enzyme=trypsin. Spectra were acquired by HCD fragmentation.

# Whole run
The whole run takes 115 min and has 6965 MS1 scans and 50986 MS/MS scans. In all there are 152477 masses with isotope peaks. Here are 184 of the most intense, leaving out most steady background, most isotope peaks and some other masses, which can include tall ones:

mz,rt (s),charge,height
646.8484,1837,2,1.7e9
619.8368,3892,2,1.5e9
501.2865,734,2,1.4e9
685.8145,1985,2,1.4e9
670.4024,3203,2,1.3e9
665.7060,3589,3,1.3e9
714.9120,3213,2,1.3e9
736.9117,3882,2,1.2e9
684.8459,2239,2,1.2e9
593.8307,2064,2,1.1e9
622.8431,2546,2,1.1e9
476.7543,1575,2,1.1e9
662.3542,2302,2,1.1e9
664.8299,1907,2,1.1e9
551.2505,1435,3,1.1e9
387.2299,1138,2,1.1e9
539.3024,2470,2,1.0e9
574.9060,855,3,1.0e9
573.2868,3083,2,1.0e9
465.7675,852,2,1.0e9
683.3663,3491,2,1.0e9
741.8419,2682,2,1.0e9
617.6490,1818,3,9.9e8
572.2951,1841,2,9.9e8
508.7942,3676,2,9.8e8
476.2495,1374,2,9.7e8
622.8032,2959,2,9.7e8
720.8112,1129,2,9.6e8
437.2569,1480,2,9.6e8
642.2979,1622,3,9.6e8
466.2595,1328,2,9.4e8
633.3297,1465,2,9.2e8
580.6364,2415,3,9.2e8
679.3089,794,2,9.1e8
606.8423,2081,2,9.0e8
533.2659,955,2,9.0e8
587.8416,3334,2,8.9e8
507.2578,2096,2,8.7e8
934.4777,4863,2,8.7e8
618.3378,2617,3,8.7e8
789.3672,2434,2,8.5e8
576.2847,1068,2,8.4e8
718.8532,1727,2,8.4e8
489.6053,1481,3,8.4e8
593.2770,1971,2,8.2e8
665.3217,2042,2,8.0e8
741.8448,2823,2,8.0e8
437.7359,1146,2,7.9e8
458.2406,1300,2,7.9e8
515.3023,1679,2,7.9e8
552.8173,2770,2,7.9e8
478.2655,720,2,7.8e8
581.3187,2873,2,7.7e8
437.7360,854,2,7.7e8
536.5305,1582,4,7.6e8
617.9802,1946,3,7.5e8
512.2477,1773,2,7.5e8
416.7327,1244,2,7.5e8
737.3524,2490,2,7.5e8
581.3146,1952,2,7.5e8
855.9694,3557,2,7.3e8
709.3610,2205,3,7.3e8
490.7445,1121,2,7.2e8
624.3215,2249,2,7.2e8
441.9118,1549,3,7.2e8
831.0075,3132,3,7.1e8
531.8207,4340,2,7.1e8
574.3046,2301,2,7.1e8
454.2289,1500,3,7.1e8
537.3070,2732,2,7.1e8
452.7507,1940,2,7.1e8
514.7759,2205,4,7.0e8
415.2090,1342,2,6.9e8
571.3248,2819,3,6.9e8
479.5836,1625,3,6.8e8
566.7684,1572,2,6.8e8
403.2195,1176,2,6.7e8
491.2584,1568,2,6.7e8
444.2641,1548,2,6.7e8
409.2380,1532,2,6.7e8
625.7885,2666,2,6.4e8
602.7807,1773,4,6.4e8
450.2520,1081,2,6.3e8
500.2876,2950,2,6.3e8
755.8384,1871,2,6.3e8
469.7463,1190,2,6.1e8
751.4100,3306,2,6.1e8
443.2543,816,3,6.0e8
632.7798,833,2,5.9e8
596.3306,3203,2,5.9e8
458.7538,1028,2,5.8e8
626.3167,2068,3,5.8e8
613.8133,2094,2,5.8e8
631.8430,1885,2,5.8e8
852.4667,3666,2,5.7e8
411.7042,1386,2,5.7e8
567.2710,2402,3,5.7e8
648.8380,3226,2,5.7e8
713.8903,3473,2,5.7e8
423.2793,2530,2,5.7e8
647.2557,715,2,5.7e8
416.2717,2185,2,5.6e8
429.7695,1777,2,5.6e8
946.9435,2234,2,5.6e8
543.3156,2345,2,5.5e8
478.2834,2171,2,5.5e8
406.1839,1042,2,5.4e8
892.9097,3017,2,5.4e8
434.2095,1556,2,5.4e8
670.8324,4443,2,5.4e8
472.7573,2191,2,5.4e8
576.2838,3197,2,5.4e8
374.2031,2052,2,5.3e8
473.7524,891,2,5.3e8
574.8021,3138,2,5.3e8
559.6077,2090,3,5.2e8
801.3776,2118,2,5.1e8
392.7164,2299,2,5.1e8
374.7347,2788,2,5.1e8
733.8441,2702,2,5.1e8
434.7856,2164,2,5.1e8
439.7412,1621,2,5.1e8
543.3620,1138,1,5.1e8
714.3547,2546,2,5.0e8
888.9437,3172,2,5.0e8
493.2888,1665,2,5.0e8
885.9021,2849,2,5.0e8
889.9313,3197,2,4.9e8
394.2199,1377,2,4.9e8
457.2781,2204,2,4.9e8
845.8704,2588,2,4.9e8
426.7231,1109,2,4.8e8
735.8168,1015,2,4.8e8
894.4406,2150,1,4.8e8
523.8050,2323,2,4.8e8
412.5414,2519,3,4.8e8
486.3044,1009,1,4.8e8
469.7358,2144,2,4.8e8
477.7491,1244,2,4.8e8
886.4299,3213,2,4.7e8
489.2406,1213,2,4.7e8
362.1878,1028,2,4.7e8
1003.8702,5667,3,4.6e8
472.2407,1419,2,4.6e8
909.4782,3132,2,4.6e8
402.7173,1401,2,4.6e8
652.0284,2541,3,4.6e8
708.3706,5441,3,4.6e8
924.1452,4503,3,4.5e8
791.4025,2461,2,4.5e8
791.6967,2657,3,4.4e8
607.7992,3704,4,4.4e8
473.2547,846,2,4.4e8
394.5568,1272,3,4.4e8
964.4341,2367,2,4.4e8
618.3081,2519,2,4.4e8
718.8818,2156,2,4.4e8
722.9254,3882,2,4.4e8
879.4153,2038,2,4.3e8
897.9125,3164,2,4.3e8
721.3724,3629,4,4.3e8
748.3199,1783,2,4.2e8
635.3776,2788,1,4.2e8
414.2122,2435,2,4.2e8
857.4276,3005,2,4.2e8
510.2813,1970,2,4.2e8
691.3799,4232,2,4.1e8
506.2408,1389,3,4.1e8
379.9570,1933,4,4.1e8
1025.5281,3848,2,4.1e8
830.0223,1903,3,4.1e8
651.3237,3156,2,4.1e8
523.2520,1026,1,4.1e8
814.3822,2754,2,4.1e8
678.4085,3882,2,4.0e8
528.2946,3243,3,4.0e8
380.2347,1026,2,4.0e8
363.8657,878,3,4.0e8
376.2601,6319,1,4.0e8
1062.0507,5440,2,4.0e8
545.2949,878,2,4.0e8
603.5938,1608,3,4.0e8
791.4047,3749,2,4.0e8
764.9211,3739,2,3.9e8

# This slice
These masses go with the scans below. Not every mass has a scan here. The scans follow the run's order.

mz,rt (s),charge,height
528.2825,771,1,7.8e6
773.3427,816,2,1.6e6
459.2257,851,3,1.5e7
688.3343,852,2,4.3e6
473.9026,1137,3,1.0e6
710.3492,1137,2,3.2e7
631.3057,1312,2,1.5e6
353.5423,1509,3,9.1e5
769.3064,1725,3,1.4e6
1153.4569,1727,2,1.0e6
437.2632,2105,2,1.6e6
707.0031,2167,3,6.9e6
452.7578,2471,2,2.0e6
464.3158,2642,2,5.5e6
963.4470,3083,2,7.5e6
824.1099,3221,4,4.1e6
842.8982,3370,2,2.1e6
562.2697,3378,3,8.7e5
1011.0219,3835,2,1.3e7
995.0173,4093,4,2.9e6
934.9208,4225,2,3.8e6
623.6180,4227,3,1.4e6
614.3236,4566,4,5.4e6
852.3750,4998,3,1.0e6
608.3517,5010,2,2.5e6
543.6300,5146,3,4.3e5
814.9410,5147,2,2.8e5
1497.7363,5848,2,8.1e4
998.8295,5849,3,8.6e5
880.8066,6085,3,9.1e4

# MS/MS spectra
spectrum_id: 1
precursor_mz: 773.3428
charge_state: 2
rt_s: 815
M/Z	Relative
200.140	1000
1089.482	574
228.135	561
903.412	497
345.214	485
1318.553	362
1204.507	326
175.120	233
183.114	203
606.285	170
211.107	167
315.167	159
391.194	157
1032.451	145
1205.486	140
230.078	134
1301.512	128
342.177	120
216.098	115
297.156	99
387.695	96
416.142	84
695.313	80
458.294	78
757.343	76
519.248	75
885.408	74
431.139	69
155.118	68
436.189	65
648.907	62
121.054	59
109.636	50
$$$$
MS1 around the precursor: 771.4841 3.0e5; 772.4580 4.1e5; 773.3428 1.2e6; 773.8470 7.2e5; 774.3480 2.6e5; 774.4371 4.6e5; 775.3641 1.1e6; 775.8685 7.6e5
Best candidate: NLNDGEEPASQSER (confident, 99%)
Assigned peaks:
a2 200.14
y10 1089.48
b2 228.14
y8 903.41
y12 1318.55
y11 1204.51
y1 175.12
y5 606.29
b2-NH3 211.11
y3 391.19
y9 1032.45
internal ND 230.08
y12-NH3 1301.51
b3 342.18
internal SQ 216.10
y7^2 387.70
internal NDGE 416.14
y7-NH3 757.34
y4 519.25
y8-H2O 885.41
internal DGEE 431.14

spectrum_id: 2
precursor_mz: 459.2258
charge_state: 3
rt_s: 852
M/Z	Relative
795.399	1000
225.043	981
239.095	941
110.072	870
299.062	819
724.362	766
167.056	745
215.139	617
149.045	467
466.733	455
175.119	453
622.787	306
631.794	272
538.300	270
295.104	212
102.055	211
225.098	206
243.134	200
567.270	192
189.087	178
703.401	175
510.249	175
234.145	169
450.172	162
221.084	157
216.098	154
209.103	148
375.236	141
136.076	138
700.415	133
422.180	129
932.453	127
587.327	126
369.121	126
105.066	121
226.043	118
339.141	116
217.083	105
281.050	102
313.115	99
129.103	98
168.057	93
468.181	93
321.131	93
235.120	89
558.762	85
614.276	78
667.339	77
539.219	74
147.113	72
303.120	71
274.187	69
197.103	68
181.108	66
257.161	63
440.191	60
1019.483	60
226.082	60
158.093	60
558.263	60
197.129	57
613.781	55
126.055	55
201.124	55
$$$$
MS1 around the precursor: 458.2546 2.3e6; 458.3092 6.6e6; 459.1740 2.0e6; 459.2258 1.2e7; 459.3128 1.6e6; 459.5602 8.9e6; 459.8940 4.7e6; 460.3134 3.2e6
Best candidate: LENSHAGEYTVR (confident, 99%)
Assigned peaks:
y7 795.40
Imm-H 110.07
y6 724.36
a2 215.14
y8^2 466.73
y1 175.12
y11-H2O^2 622.79
y11^2 631.79
y4 538.30
Imm-E 102.06
internal SH 225.10
b2 243.13
y10^2 567.27
y9^2 510.25
internal HA 209.10
y3 375.24
Imm-Y 136.08
y8 932.45
internal NSH 339.14
internal ENSH 468.18
internal NSH-H2O 321.13
y10-NH3^2 558.76
y5 667.34
y2 274.19
internal SH-CO 197.10
internal HA-CO 181.11
y2-NH3 257.16
y9 1019.48
y1-NH3 158.09
y10-H2O^2 558.26
internal TV 201.12

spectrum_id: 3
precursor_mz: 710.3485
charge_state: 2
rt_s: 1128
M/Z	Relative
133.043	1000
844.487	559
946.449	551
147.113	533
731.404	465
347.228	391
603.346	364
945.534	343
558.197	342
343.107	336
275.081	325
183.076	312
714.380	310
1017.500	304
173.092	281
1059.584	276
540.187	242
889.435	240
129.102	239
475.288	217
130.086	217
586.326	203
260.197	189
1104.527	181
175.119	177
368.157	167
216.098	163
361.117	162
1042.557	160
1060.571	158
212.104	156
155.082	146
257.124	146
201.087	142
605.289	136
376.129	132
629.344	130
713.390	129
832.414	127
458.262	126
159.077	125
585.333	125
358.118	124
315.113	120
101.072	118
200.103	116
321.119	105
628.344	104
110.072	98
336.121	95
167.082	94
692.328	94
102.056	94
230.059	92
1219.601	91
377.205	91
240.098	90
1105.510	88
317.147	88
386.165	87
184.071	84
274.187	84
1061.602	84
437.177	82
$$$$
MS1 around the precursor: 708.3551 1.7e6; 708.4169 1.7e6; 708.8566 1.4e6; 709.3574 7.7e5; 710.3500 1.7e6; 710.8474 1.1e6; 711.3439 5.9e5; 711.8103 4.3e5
Best candidate: EAC[Carbamidomethyl]NTLQQQSLK (confident, 99%)
Assigned peaks:
Imm-C(cam) 133.04
y7 844.49
y1 147.11
y6 731.40
y3 347.23
y5 603.35
y8 945.53
b5-H2O 558.20
b3-H2O 343.11
internal C[Carbamidomethyl]N 275.08
b2-H2O 183.08
y6-NH3 714.38
a2 173.09
y9 1059.58
y1-H2O 129.10
y4 475.29
y1-NH3 130.09
y2 260.20
internal NT 216.10
b3 361.12
y9-NH3 1042.56
internal QQ 257.12
b2 201.09
internal C[Carbamidomethyl]NT 376.13
y6-H2O 713.39
y4-NH3 458.26
y5-H2O 585.33
internal C[Carbamidomethyl]NT-H2O 358.12
Imm-Q 101.07
a1 102.06
y10 1219.60

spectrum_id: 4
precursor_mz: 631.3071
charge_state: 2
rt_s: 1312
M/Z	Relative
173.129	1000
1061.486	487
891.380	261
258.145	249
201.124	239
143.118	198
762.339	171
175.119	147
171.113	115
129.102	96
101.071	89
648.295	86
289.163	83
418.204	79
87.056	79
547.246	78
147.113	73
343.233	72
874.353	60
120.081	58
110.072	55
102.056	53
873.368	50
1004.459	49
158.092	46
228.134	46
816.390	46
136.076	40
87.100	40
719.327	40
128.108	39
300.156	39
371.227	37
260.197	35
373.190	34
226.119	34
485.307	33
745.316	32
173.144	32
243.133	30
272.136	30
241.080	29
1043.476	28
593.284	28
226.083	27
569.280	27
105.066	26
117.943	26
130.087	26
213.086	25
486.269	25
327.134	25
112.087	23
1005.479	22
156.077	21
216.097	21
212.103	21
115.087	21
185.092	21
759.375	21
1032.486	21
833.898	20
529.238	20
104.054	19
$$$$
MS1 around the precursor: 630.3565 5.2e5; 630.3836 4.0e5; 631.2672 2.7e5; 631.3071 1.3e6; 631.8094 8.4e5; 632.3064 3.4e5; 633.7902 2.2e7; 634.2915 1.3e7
Best candidate: SIGLENTEENR (confident, 99%)
Assigned peaks:
a2 173.13
y9 1061.49
y7 891.38
b3 258.15
b2 201.12
internal IG-CO 143.12
y6 762.34
y1 175.12
internal IG 171.11
y5 648.30
y2 289.16
y3 418.20
Imm-N 87.06
y4 547.25
a4 343.23
y7-NH3 874.35
Imm-E 102.06
y7-H2O 873.37
y8 1004.46
y1-NH3 158.09
internal GLE 300.16
b4 371.23
y6-NH3 745.32
internal LE 243.13
y2-NH3 272.14
y9-H2O 1043.48
Imm-R-NH3 112.09
internal NT 216.10
y4-H2O 529.24

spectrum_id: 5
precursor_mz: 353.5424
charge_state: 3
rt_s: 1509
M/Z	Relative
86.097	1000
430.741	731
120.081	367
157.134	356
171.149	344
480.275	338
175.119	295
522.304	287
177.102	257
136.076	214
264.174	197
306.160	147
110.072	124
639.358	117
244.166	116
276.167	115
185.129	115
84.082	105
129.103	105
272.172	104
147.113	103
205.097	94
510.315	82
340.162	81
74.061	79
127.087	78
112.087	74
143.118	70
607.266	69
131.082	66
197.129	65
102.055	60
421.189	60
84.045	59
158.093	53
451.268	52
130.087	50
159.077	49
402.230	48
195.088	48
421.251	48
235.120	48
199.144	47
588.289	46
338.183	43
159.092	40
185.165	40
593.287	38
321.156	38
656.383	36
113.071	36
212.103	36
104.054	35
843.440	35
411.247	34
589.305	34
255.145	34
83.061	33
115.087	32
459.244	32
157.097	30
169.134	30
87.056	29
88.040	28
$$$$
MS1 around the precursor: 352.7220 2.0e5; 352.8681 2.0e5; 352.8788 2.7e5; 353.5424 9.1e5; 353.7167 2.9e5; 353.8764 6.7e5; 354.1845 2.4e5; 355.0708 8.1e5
Best candidate: VVGFEVRPR (confident, 99%)
Assigned peaks:
y7^2 430.74
Imm-F 120.08
a2 171.15
y8^2 480.28
y1 175.12
y4^2 264.17
y5-NH3 639.36
y2 272.17
y4-NH3 510.32
Imm-R-NH3 112.09
Imm-E 102.06
Imm-E-H2O 84.05
y1-NH3 158.09
y6^2 402.23
b2 199.14
y5 656.38
y3-NH3 411.25
y2-NH3 255.15

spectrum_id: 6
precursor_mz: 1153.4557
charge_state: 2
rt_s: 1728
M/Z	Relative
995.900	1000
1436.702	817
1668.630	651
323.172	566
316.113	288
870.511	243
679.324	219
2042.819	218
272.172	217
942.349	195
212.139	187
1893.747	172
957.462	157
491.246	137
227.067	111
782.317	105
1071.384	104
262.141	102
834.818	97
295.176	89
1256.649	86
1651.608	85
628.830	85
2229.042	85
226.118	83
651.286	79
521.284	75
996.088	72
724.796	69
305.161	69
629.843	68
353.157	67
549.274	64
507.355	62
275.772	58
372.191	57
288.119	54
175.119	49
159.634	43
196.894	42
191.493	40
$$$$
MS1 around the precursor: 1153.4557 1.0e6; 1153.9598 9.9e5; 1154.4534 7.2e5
Best candidate: [Acetyl]-SDAPPQPENEQEC[Carbamidomethyl]MC[Carbamidomethyl]TQDK (confident, 99%)
Assigned peaks:
y16^2 995.90
y13 1668.63
internal PPQ 323.17
b3 316.11
y7 942.35
y15 1893.75
y4 491.25
b2-H2O 227.07
y6 782.32
y8 1071.38
y2 262.14
y13^2 834.82
y13-NH3 1651.61
internal PQ 226.12
y3-H2O 372.19
a3 288.12

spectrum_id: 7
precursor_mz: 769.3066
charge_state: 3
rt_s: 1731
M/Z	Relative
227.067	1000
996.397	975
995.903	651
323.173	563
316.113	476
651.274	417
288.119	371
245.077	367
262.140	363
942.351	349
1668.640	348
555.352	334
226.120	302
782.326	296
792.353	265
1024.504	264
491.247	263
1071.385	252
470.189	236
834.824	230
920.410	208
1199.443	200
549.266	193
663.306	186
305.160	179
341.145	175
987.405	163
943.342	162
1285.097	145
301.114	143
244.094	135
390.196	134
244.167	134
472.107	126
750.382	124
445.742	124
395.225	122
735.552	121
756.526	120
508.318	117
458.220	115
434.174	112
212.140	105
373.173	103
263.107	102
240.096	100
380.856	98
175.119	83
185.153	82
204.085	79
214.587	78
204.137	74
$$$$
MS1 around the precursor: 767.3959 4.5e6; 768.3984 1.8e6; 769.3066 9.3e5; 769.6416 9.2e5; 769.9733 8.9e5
The same neutral mass as scan 6, in a different charge state and at about the same time. Shared peaks include scan 6's y2, y4, y6, y7, y8, y13, y13^2 and y16^2.
Best candidate: [Acetyl]-SDAPPQPENEQEC[Carbamidomethyl]MC[Carbamidomethyl]TQDK (confident, 99%)
Assigned peaks:
b2-H2O 227.07
y16^2 isotope 996.40
y16^2 995.90
internal PPQ 323.17
b3 316.11
y5 651.27
a3 288.12
b2 245.08
y2 262.14
y7 942.35
y13 1668.64
internal PQ 226.12
y6 782.33
y4 491.25
y8 1071.39
internal PENE 470.19
y13^2 834.82
y9 1199.44
internal PPQPE 549.27
internal PPQPEN 663.31
internal PEN 341.15
y16-NH3^2 987.41
internal EN 244.09
y3 390.20
y3-NH3 373.17

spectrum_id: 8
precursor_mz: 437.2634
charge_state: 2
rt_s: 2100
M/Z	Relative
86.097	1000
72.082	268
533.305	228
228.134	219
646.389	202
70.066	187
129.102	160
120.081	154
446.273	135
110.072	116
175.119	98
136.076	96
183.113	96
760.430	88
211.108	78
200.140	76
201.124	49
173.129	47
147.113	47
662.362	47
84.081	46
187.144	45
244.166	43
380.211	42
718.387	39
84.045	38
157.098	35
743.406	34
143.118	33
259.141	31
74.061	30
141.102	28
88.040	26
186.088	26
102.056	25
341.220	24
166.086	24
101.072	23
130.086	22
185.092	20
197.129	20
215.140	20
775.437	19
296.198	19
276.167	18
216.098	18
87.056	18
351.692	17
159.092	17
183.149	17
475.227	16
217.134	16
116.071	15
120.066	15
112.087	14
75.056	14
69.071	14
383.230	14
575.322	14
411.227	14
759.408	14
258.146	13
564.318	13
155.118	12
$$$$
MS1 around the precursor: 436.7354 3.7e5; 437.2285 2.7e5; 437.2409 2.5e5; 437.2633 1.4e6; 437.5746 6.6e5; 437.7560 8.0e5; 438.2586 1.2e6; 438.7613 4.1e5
Best candidate: LNLSGLTR (confident, 99%)
Assigned peaks:
Imm-L/I 86.10
y5 533.31
b2 228.13
y6 646.39
y4 446.27
y1 175.12
internal LS-H2O 183.11
y7 760.43
b2-NH3 211.11
a2 200.14
internal LS 201.12
internal LS-CO 173.13
internal LT-CO 187.14
y7-NH3 743.41
y2-NH3 259.14
Imm-T 74.06
b3 341.22
internal LT-H2O 197.13
internal LT 215.14
y2 276.17
Imm-N 87.06
Imm-R-NH3 112.09
b4-NH3 411.23
internal LSG 258.15

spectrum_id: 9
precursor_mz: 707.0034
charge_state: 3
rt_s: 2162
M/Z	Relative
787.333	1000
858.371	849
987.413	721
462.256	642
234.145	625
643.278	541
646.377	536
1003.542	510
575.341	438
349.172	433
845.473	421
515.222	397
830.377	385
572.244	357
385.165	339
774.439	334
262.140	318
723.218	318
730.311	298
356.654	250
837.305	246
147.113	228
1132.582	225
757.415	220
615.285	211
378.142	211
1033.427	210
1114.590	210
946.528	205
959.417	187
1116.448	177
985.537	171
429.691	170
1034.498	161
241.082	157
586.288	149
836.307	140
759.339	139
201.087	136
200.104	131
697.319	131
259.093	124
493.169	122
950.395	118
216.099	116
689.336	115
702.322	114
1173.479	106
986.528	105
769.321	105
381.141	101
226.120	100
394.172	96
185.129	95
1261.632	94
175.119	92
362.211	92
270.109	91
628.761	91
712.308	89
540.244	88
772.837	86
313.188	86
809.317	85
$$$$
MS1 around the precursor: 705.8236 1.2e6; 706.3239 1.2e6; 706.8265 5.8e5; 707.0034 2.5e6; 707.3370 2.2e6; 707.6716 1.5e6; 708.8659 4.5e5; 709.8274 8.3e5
Best candidate: REGGDGASGAEEGTAQALLDSK (confident, 99%)
Assigned peaks:
b9 787.33
b10 858.37
b11 987.41
y4 462.26
y2 234.15
b7 643.28
y6 646.38
y10 1003.54
y5 575.34
y3 349.17
y8 845.47
b5 515.22
a10 830.38
b6 572.24
b9-H2O^2 385.17
y7 774.44
b8 730.31
b8-H2O^2 356.65
y1 147.11
y11 1132.58
y7-NH3 757.42
a7 615.29
y9 946.53
a11 959.42
b12 1116.45
y10-H2O 985.54
b10^2 429.69
internal EE-H2O 241.08
a9 759.34
internal AE 201.09
internal AQ 200.10
internal EE 259.09
internal GAS 216.10
a8 702.32
b13 1173.48
b9-H2O 769.32
b9^2 394.17
internal AL 185.13
y12 1261.63
b14-H2O^2 628.76
b8-H2O 712.31
b17^2 772.84
internal QAL 313.19

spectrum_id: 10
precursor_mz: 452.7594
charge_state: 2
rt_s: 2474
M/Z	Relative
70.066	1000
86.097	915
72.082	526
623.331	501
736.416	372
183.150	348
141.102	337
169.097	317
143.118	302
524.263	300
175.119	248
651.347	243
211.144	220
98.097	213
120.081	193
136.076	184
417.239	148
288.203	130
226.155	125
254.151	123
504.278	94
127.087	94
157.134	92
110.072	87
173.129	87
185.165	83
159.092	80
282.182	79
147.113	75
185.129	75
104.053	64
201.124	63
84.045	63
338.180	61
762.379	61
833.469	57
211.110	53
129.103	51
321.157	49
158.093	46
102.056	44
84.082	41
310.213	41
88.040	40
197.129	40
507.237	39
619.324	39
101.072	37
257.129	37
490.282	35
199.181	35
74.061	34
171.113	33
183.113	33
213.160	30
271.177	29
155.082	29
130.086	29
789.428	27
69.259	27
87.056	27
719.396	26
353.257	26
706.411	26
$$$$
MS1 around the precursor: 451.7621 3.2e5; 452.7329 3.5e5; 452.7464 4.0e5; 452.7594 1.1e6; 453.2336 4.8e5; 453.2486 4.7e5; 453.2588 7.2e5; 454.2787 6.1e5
Best candidate: APLVWYR (fairly confident, 90%)
Assigned peaks:
Imm-P 70.07
Imm-L/I 86.10
Imm-V 72.08
y4 623.33
y5 736.42
internal PL-CO 183.15
a2 141.10
b2 169.10
y3 524.26
y1 175.12
internal PL 211.14
Imm-Y 136.08
y6^2 417.24
internal LV-CO 185.17
Imm-W 159.09
b3 282.18
y2 338.18
y6 833.47
y2-NH3 321.16
y1-NH3 158.09
internal PLV 310.21
y3-NH3 507.24
internal LV 213.16

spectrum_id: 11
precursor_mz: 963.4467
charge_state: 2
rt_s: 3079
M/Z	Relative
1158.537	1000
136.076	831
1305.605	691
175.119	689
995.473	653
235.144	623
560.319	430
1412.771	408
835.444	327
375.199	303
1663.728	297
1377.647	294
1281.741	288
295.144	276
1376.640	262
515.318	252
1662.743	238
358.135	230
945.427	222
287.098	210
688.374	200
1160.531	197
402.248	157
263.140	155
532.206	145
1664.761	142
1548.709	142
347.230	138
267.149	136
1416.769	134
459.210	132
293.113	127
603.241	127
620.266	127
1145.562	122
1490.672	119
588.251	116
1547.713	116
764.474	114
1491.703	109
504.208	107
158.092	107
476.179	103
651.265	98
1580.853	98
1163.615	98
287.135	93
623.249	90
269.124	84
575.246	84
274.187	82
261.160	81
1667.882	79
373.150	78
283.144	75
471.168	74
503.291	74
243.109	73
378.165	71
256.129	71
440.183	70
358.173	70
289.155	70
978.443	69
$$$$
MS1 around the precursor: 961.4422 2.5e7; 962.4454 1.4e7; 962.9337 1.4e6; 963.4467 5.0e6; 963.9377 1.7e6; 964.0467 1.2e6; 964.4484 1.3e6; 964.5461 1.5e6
Best candidate: YVDGNAFYC[Carbamidomethyl]FQGTQVR as its M+1 isotope (fairly confident, 90%)
Assigned peaks:
y9 1158.54
Imm-Y 136.08
y10 1305.61
y1 175.12
y8 995.47
a2 235.14
y5 560.32
y7 835.44
y11 isotope 1377.65
y11 1376.64
y14 1662.74
internal DGNA 358.14
internal DGN 287.10
y6 688.37
y3 402.25
b2 263.14
b5-NH3 532.21
y13 isotope 1548.71
b6-NH3 603.24
b6 620.27
y12 1490.67
y13 1547.71
y1-NH3 158.09
internal QGT 287.14
internal QGT-H2O 269.12
y2 274.19
internal FYC[Carbamidomethyl] 471.17
y4 503.29
internal GNA 243.11
b3 378.17
y8-NH3 978.44

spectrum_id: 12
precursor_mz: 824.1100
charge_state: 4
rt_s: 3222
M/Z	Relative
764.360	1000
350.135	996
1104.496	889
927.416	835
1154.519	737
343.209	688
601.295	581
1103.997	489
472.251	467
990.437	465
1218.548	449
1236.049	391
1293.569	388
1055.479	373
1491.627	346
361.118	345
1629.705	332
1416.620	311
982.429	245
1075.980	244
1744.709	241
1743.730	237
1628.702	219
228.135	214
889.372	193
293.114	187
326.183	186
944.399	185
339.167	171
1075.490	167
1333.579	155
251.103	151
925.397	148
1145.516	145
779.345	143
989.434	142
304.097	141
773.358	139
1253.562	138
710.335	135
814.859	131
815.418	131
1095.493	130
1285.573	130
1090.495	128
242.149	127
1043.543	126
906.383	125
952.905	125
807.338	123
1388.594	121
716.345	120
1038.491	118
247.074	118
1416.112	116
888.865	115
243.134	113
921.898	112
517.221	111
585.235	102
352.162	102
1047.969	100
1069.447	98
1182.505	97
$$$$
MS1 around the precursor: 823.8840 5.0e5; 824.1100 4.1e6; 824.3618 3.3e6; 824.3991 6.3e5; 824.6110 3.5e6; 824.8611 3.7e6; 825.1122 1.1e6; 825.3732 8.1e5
Best candidate: GYELGGMDYTGGIHVDHGTDYQYYEEPAR (confident, 99%)
Assigned peaks:
y6 764.36
b3 350.14
y19^2 isotope 1104.50
y7 927.42
y20^2 1154.52
y3 343.21
y5 601.30
y19^2 1104.00
y4 472.25
y16^2 990.44
y9 1218.55
y21^2 1236.05
y22^2 1293.57
y8 1055.48
y12 1491.63
internal GGMD 361.12
y13 isotope 1629.71
y11-H2O 1416.62
y14 1743.73
y13 1628.70
internal LGG 228.14
internal YE 293.11
y3-NH3 326.18
y25^3 944.40
y18^2 1075.49
y10 1333.58
y24^3 925.40
y20-H2O^2 1145.52
internal GMD 304.10
y13^2 814.86
y19-NH3^2 1095.49
y23^3 906.38
internal MD 247.07
y25^2 1416.11
internal EL 243.13
y15^2 921.90
internal HVD 352.16
b10-H2O 1069.45

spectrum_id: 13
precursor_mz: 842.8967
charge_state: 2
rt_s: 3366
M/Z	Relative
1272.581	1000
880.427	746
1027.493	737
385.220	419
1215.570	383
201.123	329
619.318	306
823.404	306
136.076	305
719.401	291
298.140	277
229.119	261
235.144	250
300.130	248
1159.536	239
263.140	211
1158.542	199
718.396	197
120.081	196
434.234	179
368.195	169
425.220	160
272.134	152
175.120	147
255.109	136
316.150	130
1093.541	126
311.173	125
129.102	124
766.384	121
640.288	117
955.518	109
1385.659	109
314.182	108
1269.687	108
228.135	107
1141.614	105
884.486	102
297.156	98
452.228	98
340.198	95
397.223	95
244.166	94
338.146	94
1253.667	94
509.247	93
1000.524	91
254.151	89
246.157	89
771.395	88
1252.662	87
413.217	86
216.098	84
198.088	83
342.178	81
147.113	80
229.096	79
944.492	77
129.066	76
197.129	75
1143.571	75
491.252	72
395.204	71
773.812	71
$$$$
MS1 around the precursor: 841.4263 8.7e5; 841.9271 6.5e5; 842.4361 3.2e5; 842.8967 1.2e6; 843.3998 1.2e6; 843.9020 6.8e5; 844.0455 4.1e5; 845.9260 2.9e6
Best candidate: AGGGGLGGMFGGFGQSTAR (confident, 99%)
Assigned peaks:
y13 1272.58
y9 880.43
y10 1027.49
a6 385.22
y12 1215.57
y6 619.32
y8 823.40
b5 300.13
y11 isotope 1159.54
y11 1158.54
Imm-F 120.08
y4 434.23
a5 272.13
y1 175.12
y7 766.38
b9-H2O 640.29
y14 1385.66
internal GGL 228.14
b7-H2O 452.23
b8-H2O 509.25
y2 246.16
b6 413.22
internal QS 216.10
internal QS-H2O 198.09
b2 129.07
b6-H2O 395.20

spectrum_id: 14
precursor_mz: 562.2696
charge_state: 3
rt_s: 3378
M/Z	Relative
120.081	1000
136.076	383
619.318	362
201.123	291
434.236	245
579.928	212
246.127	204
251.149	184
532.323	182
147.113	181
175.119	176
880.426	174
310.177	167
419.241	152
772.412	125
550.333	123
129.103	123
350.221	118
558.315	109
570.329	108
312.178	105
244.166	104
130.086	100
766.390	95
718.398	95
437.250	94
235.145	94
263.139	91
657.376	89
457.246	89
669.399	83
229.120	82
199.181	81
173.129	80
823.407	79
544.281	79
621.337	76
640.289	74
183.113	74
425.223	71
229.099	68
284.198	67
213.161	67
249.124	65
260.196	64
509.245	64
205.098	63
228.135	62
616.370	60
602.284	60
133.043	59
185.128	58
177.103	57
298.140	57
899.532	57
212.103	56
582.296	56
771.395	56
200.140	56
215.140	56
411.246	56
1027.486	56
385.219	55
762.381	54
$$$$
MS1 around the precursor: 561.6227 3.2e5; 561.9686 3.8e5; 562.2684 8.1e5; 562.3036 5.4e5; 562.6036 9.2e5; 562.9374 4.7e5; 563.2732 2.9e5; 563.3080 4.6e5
The same neutral mass as scan 13, at another charge and at about the same time. The peaks in common include scan 13's y1, y4, y6, y7, y8, y9 and y10.
Best candidate: AGGGGLGGMFGGFGQSTAR (fairly confident, 90%)
Assigned peaks:
Imm-F 120.08
y6 619.32
y4 434.24
y1 175.12
y9 880.43
y7 766.39
y8 823.41
y5-H2O 544.28
b9-H2O 640.29
b8-H2O 509.25
internal GGL 228.14
y6-NH3 602.28
y10 1027.49

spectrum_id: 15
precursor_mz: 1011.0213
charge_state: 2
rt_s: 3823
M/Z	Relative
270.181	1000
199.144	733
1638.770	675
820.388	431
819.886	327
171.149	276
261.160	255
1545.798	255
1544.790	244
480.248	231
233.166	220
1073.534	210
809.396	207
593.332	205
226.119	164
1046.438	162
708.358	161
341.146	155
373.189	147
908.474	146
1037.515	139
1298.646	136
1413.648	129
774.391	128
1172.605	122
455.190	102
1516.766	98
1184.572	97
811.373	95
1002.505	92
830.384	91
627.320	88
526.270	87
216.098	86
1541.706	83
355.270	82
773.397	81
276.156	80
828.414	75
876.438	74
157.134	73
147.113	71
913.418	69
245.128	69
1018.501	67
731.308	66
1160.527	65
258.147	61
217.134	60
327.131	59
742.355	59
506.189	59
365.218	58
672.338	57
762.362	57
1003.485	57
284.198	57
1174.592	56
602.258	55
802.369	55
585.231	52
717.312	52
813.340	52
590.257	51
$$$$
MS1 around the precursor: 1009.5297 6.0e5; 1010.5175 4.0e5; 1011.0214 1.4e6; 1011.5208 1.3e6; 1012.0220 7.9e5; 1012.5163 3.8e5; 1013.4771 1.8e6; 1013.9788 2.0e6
Best candidate: VVALPQDNFEVTDIGFEK (confident, 99%)
Assigned peaks:
b3 270.18
b2 199.14
y14 1638.77
y14^2 isotope 820.39
y14^2 819.89
a2 171.15
y4 480.25
y7 809.40
y5 593.33
internal PQ 226.12
y6 708.36
internal PQD 341.15
y8 908.47
y9 1037.52
y11 1298.65
y12 1413.65
internal PQDN 455.19
y10 1184.57
y14-NH3^2 811.37
parent-NH3^2 1002.51
y13 1541.71
y2 276.16
y15^2 876.44
y1 147.11
y2-H2O 258.15
internal DNFE 506.19
y13-H2O^2 762.36
internal VAL 284.20
internal PQDNF 602.26

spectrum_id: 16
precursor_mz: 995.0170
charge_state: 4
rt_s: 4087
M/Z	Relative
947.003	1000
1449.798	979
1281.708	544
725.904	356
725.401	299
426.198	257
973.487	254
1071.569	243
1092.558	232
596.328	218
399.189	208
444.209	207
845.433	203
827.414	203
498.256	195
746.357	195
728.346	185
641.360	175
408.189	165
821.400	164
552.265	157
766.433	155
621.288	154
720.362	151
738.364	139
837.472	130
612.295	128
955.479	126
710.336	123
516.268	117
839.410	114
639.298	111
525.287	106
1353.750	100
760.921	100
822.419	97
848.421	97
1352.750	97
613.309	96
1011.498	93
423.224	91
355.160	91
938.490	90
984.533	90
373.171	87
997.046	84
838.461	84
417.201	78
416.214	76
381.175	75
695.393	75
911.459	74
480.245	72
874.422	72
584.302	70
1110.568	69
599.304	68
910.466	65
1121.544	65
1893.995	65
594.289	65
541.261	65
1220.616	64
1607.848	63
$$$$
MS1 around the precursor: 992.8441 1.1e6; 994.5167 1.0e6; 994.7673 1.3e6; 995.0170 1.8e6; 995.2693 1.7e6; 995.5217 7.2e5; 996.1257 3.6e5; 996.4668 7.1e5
Best candidate: unassigned

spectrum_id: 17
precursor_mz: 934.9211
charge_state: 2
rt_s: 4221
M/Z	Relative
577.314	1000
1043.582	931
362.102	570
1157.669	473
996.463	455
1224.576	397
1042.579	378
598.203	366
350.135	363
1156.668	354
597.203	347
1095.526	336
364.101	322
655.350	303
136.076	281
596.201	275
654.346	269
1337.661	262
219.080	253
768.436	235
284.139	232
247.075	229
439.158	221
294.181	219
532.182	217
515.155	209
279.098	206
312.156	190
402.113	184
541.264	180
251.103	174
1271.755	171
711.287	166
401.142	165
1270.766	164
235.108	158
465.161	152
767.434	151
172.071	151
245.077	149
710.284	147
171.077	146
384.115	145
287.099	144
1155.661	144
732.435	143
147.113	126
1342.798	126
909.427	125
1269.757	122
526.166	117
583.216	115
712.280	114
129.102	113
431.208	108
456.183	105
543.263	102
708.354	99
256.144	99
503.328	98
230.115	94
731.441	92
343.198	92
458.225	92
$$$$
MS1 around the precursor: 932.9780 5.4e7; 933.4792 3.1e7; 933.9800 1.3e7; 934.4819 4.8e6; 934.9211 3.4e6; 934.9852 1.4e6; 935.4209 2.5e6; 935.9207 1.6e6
Best candidate: NGDNMLEVSSNMPWFK (confident, 99%)
Assigned peaks:
y4 577.31
y8 996.46
y10 1224.58
y9 1095.53
y11 1337.66
y2 294.18
b5 532.18
b5-NH3 515.16
b4 401.14
b2 172.07
b4-NH3 384.12
b3 287.10
y1 147.11
y7 909.43
y1-H2O 129.10
internal PWF 431.21
y5 708.35

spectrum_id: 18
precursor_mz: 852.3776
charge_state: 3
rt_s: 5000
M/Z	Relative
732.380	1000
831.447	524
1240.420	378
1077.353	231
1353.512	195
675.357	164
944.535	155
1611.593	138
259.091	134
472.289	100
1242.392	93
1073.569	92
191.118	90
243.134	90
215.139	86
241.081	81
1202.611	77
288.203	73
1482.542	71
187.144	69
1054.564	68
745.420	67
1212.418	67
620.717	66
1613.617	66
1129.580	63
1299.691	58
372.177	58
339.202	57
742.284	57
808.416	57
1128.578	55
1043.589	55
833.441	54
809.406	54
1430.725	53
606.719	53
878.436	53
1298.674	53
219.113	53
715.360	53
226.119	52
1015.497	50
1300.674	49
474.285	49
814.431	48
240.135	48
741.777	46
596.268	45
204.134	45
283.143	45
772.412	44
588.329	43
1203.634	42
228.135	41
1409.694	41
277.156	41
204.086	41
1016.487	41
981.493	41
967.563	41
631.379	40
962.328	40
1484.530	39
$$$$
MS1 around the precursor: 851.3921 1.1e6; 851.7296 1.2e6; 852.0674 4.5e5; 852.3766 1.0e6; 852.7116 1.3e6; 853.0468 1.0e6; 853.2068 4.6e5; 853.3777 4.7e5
Best candidate: DAC[Carbamidomethyl]FEHSDDYLEELVGSNWLR (confident, 99%)
Assigned peaks:
y6 732.38
y7 831.45
b10 1240.42
b9 1077.35
b11 1353.51
y5 675.36
y8 944.54
b13 1611.59
internal EE 259.09
y9 1073.57
internal LE 243.13
internal LE-CO 215.14
internal EE-H2O 241.08
y10 1202.61
y2 288.20
b12 1482.54
a10 1212.42
b10^2 620.72
internal LEE 372.18
b12^2 isotope 742.28
y11-NH3 1298.67
y6-NH3 715.36
y3 474.29
y7-NH3 814.43
b12^2 741.78
y4 588.33
internal YL 277.16
b8 962.33

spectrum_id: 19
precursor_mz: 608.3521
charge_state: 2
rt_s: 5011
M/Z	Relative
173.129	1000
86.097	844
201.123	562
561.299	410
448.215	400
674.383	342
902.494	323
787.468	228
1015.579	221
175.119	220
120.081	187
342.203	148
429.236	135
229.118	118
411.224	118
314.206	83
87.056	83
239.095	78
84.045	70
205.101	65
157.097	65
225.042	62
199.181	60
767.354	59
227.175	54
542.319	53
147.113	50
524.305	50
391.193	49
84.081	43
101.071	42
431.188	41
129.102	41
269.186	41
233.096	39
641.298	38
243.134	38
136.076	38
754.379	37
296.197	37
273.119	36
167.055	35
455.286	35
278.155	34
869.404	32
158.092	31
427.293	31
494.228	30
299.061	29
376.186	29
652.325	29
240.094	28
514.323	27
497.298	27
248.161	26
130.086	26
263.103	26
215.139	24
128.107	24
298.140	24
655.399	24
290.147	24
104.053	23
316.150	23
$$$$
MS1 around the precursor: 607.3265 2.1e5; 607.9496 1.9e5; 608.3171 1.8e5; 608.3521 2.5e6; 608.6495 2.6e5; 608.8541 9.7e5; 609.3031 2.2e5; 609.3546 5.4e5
Best candidate: SLLDLLIGTDR (confident, 99%)
Assigned peaks:
a2 173.13
Imm-L/I 86.10
b2 201.12
y5 561.30
y4 448.22
y6 674.38
y8 902.49
y7 787.47
y9 1015.58
y1 175.12
internal LLD 342.20
b4 429.24
internal LD 229.12
b4-H2O 411.22
b3 314.21
internal LL-CO 199.18
internal LL 227.18
b5 542.32
b5-H2O 524.31
y3 391.19
y4-NH3 431.19
b3-H2O 296.20
y2-NH3 273.12
internal LLDL 455.29
y1-NH3 158.09
a5 514.32
b6 655.40
y2 290.15

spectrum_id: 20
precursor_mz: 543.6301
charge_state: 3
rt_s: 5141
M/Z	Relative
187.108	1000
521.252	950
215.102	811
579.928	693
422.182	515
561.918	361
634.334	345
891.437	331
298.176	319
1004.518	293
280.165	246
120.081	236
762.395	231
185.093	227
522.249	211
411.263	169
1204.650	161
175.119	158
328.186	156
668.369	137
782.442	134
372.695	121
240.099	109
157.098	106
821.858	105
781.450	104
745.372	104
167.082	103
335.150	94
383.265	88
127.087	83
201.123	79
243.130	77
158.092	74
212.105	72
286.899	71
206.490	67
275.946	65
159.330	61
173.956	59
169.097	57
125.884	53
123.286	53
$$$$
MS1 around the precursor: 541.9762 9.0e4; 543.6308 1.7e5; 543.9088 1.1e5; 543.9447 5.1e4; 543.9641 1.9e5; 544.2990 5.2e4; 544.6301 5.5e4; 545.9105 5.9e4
Best candidate: DVLPSILEQIVSC[Carbamidomethyl]R (confident, 99%)
Assigned peaks:
a2 187.11
y4 521.25
b2 215.10
y3 422.18
y5 634.33
y7 891.44
internal LPS 298.18
y8 1004.52
internal LPS-H2O 280.17
y6 762.40
internal PS 185.09
internal LPSI 411.26
y10 1204.65
y1 175.12
b3 328.19
y6-H2O^2 372.70
internal PS-CO 157.10
y6-NH3 745.37
internal PS-H2O 167.08
y2 335.15
internal SI 201.12
y1-NH3 158.09

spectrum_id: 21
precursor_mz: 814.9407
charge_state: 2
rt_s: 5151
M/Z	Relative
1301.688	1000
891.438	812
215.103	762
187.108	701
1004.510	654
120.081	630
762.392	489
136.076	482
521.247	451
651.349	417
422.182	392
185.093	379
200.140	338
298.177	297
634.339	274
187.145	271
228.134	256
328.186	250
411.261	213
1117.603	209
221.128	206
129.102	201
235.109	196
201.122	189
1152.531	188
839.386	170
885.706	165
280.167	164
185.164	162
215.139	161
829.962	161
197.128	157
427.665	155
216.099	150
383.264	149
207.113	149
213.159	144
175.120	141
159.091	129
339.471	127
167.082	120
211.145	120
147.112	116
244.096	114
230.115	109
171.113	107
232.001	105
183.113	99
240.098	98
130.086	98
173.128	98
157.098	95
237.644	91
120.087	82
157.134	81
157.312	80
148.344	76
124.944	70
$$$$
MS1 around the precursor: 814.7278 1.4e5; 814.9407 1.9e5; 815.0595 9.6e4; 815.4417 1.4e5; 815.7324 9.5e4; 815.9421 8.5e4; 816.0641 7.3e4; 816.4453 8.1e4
The same neutral mass as scan 20, in a different charge state and at about the same time. Shared peaks include scan 20's b3, y1, y3, y4, y5, y6, y7 and y8.
Best candidate: DVLPSILEQIVSC[Carbamidomethyl]R (confident, 99%)
Assigned peaks:
y11 1301.69
y7 891.44
b2 215.10
a2 187.11
y8 1004.51
y6 762.39
y4 521.25
y11^2 651.35
y3 422.18
internal PS 185.09
internal LPS 298.18
y5 634.34
b3 328.19
internal LPSI 411.26
y9 1117.60
internal SI 201.12
internal LPS-H2O 280.17
internal VL-CO 185.16
internal VL 213.16
y1 175.12
internal PS-H2O 167.08
internal LP 211.15
internal SI-H2O 183.11
internal SI-CO 173.13
internal PS-CO 157.10

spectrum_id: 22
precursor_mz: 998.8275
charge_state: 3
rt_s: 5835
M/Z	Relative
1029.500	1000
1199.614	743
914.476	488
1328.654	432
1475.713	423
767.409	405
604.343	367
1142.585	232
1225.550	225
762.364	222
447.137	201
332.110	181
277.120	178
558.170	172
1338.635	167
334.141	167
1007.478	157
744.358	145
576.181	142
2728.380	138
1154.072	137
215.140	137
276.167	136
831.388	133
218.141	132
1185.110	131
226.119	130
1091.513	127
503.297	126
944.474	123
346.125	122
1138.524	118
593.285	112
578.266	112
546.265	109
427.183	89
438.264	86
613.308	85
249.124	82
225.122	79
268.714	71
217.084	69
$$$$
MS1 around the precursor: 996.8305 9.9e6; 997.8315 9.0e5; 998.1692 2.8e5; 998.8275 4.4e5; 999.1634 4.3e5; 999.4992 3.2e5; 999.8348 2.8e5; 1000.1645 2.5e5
Best candidate: TLSSSSQASIEIDSLFEGIDFYTNITR (confident, 99%)
Assigned peaks:
y8 1029.50
y10 1199.61
y7 914.48
y11 1328.65
y12 1475.71
y6 767.41
y5 604.34
y9 1142.59
b8 762.36
internal FE 277.12
y24-NH3^2 1338.64
internal FEG 334.14
b8-H2O 744.36
b2 215.14
y2 276.17
b9-H2O 831.39
b11 1091.51
y4 503.30
b10-H2O 944.47
internal FE-CO 249.12

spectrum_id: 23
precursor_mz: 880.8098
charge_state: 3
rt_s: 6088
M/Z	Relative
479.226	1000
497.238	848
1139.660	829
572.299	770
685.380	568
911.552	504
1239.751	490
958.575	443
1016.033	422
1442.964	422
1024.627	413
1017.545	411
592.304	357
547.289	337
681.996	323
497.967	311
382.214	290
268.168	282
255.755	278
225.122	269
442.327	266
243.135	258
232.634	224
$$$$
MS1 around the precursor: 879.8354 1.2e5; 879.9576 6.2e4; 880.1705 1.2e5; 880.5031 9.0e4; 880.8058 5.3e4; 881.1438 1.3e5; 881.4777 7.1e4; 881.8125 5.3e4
Best candidate: [Gln->pyro-Glu]-QLANSLATLQTDYVDLLLIHYPR (fairly confident, 90%)
Assigned peaks:
b5-H2O 479.23
b5 497.24
y9 1139.66
y4 572.30
y5 685.38
y7 911.55
y17^2 1016.03
y8 1024.63
b6-H2O 592.30
a3 268.17
b2 225.12

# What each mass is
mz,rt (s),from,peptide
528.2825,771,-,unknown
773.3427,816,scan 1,NLNDGEEPASQSER
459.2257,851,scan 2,LENSHAGEYTVR
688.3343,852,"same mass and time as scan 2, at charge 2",LENSHAGEYTVR
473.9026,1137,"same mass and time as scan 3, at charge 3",EAC[Carbamidomethyl]NTLQQQSLK
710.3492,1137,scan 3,EAC[Carbamidomethyl]NTLQQQSLK
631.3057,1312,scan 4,SIGLENTEENR
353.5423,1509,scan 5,VVGFEVRPR
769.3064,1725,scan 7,[Acetyl]-SDAPPQPENEQEC[Carbamidomethyl]MC[Carbamidomethyl]TQDK
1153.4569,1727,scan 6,[Acetyl]-SDAPPQPENEQEC[Carbamidomethyl]MC[Carbamidomethyl]TQDK
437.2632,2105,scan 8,LNLSGLTR
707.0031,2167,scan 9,REGGDGASGAEEGTAQALLDSK
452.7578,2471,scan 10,APLVWYR
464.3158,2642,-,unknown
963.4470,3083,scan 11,YVDGNAFYC[Carbamidomethyl]FQGTQVR as its M+1 isotope
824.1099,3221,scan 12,GYELGGMDYTGGIHVDHGTDYQYYEEPAR
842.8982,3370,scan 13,AGGGGLGGMFGGFGQSTAR
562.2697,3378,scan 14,AGGGGLGGMFGGFGQSTAR
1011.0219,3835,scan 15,VVALPQDNFEVTDIGFEK
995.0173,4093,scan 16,unknown
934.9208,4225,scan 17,NGDNMLEVSSNMPWFK
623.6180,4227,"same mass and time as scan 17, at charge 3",NGDNMLEVSSNMPWFK
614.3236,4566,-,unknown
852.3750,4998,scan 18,DAC[Carbamidomethyl]FEHSDDYLEELVGSNWLR
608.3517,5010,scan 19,SLLDLLIGTDR
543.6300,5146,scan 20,DVLPSILEQIVSC[Carbamidomethyl]R
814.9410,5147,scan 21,DVLPSILEQIVSC[Carbamidomethyl]R
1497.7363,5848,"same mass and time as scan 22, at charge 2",TLSSSSQASIEIDSLFEGIDFYTNITR
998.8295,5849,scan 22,TLSSSSQASIEIDSLFEGIDFYTNITR
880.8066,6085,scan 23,[Gln->pyro-Glu]-QLANSLATLQTDYVDLLLIHYPR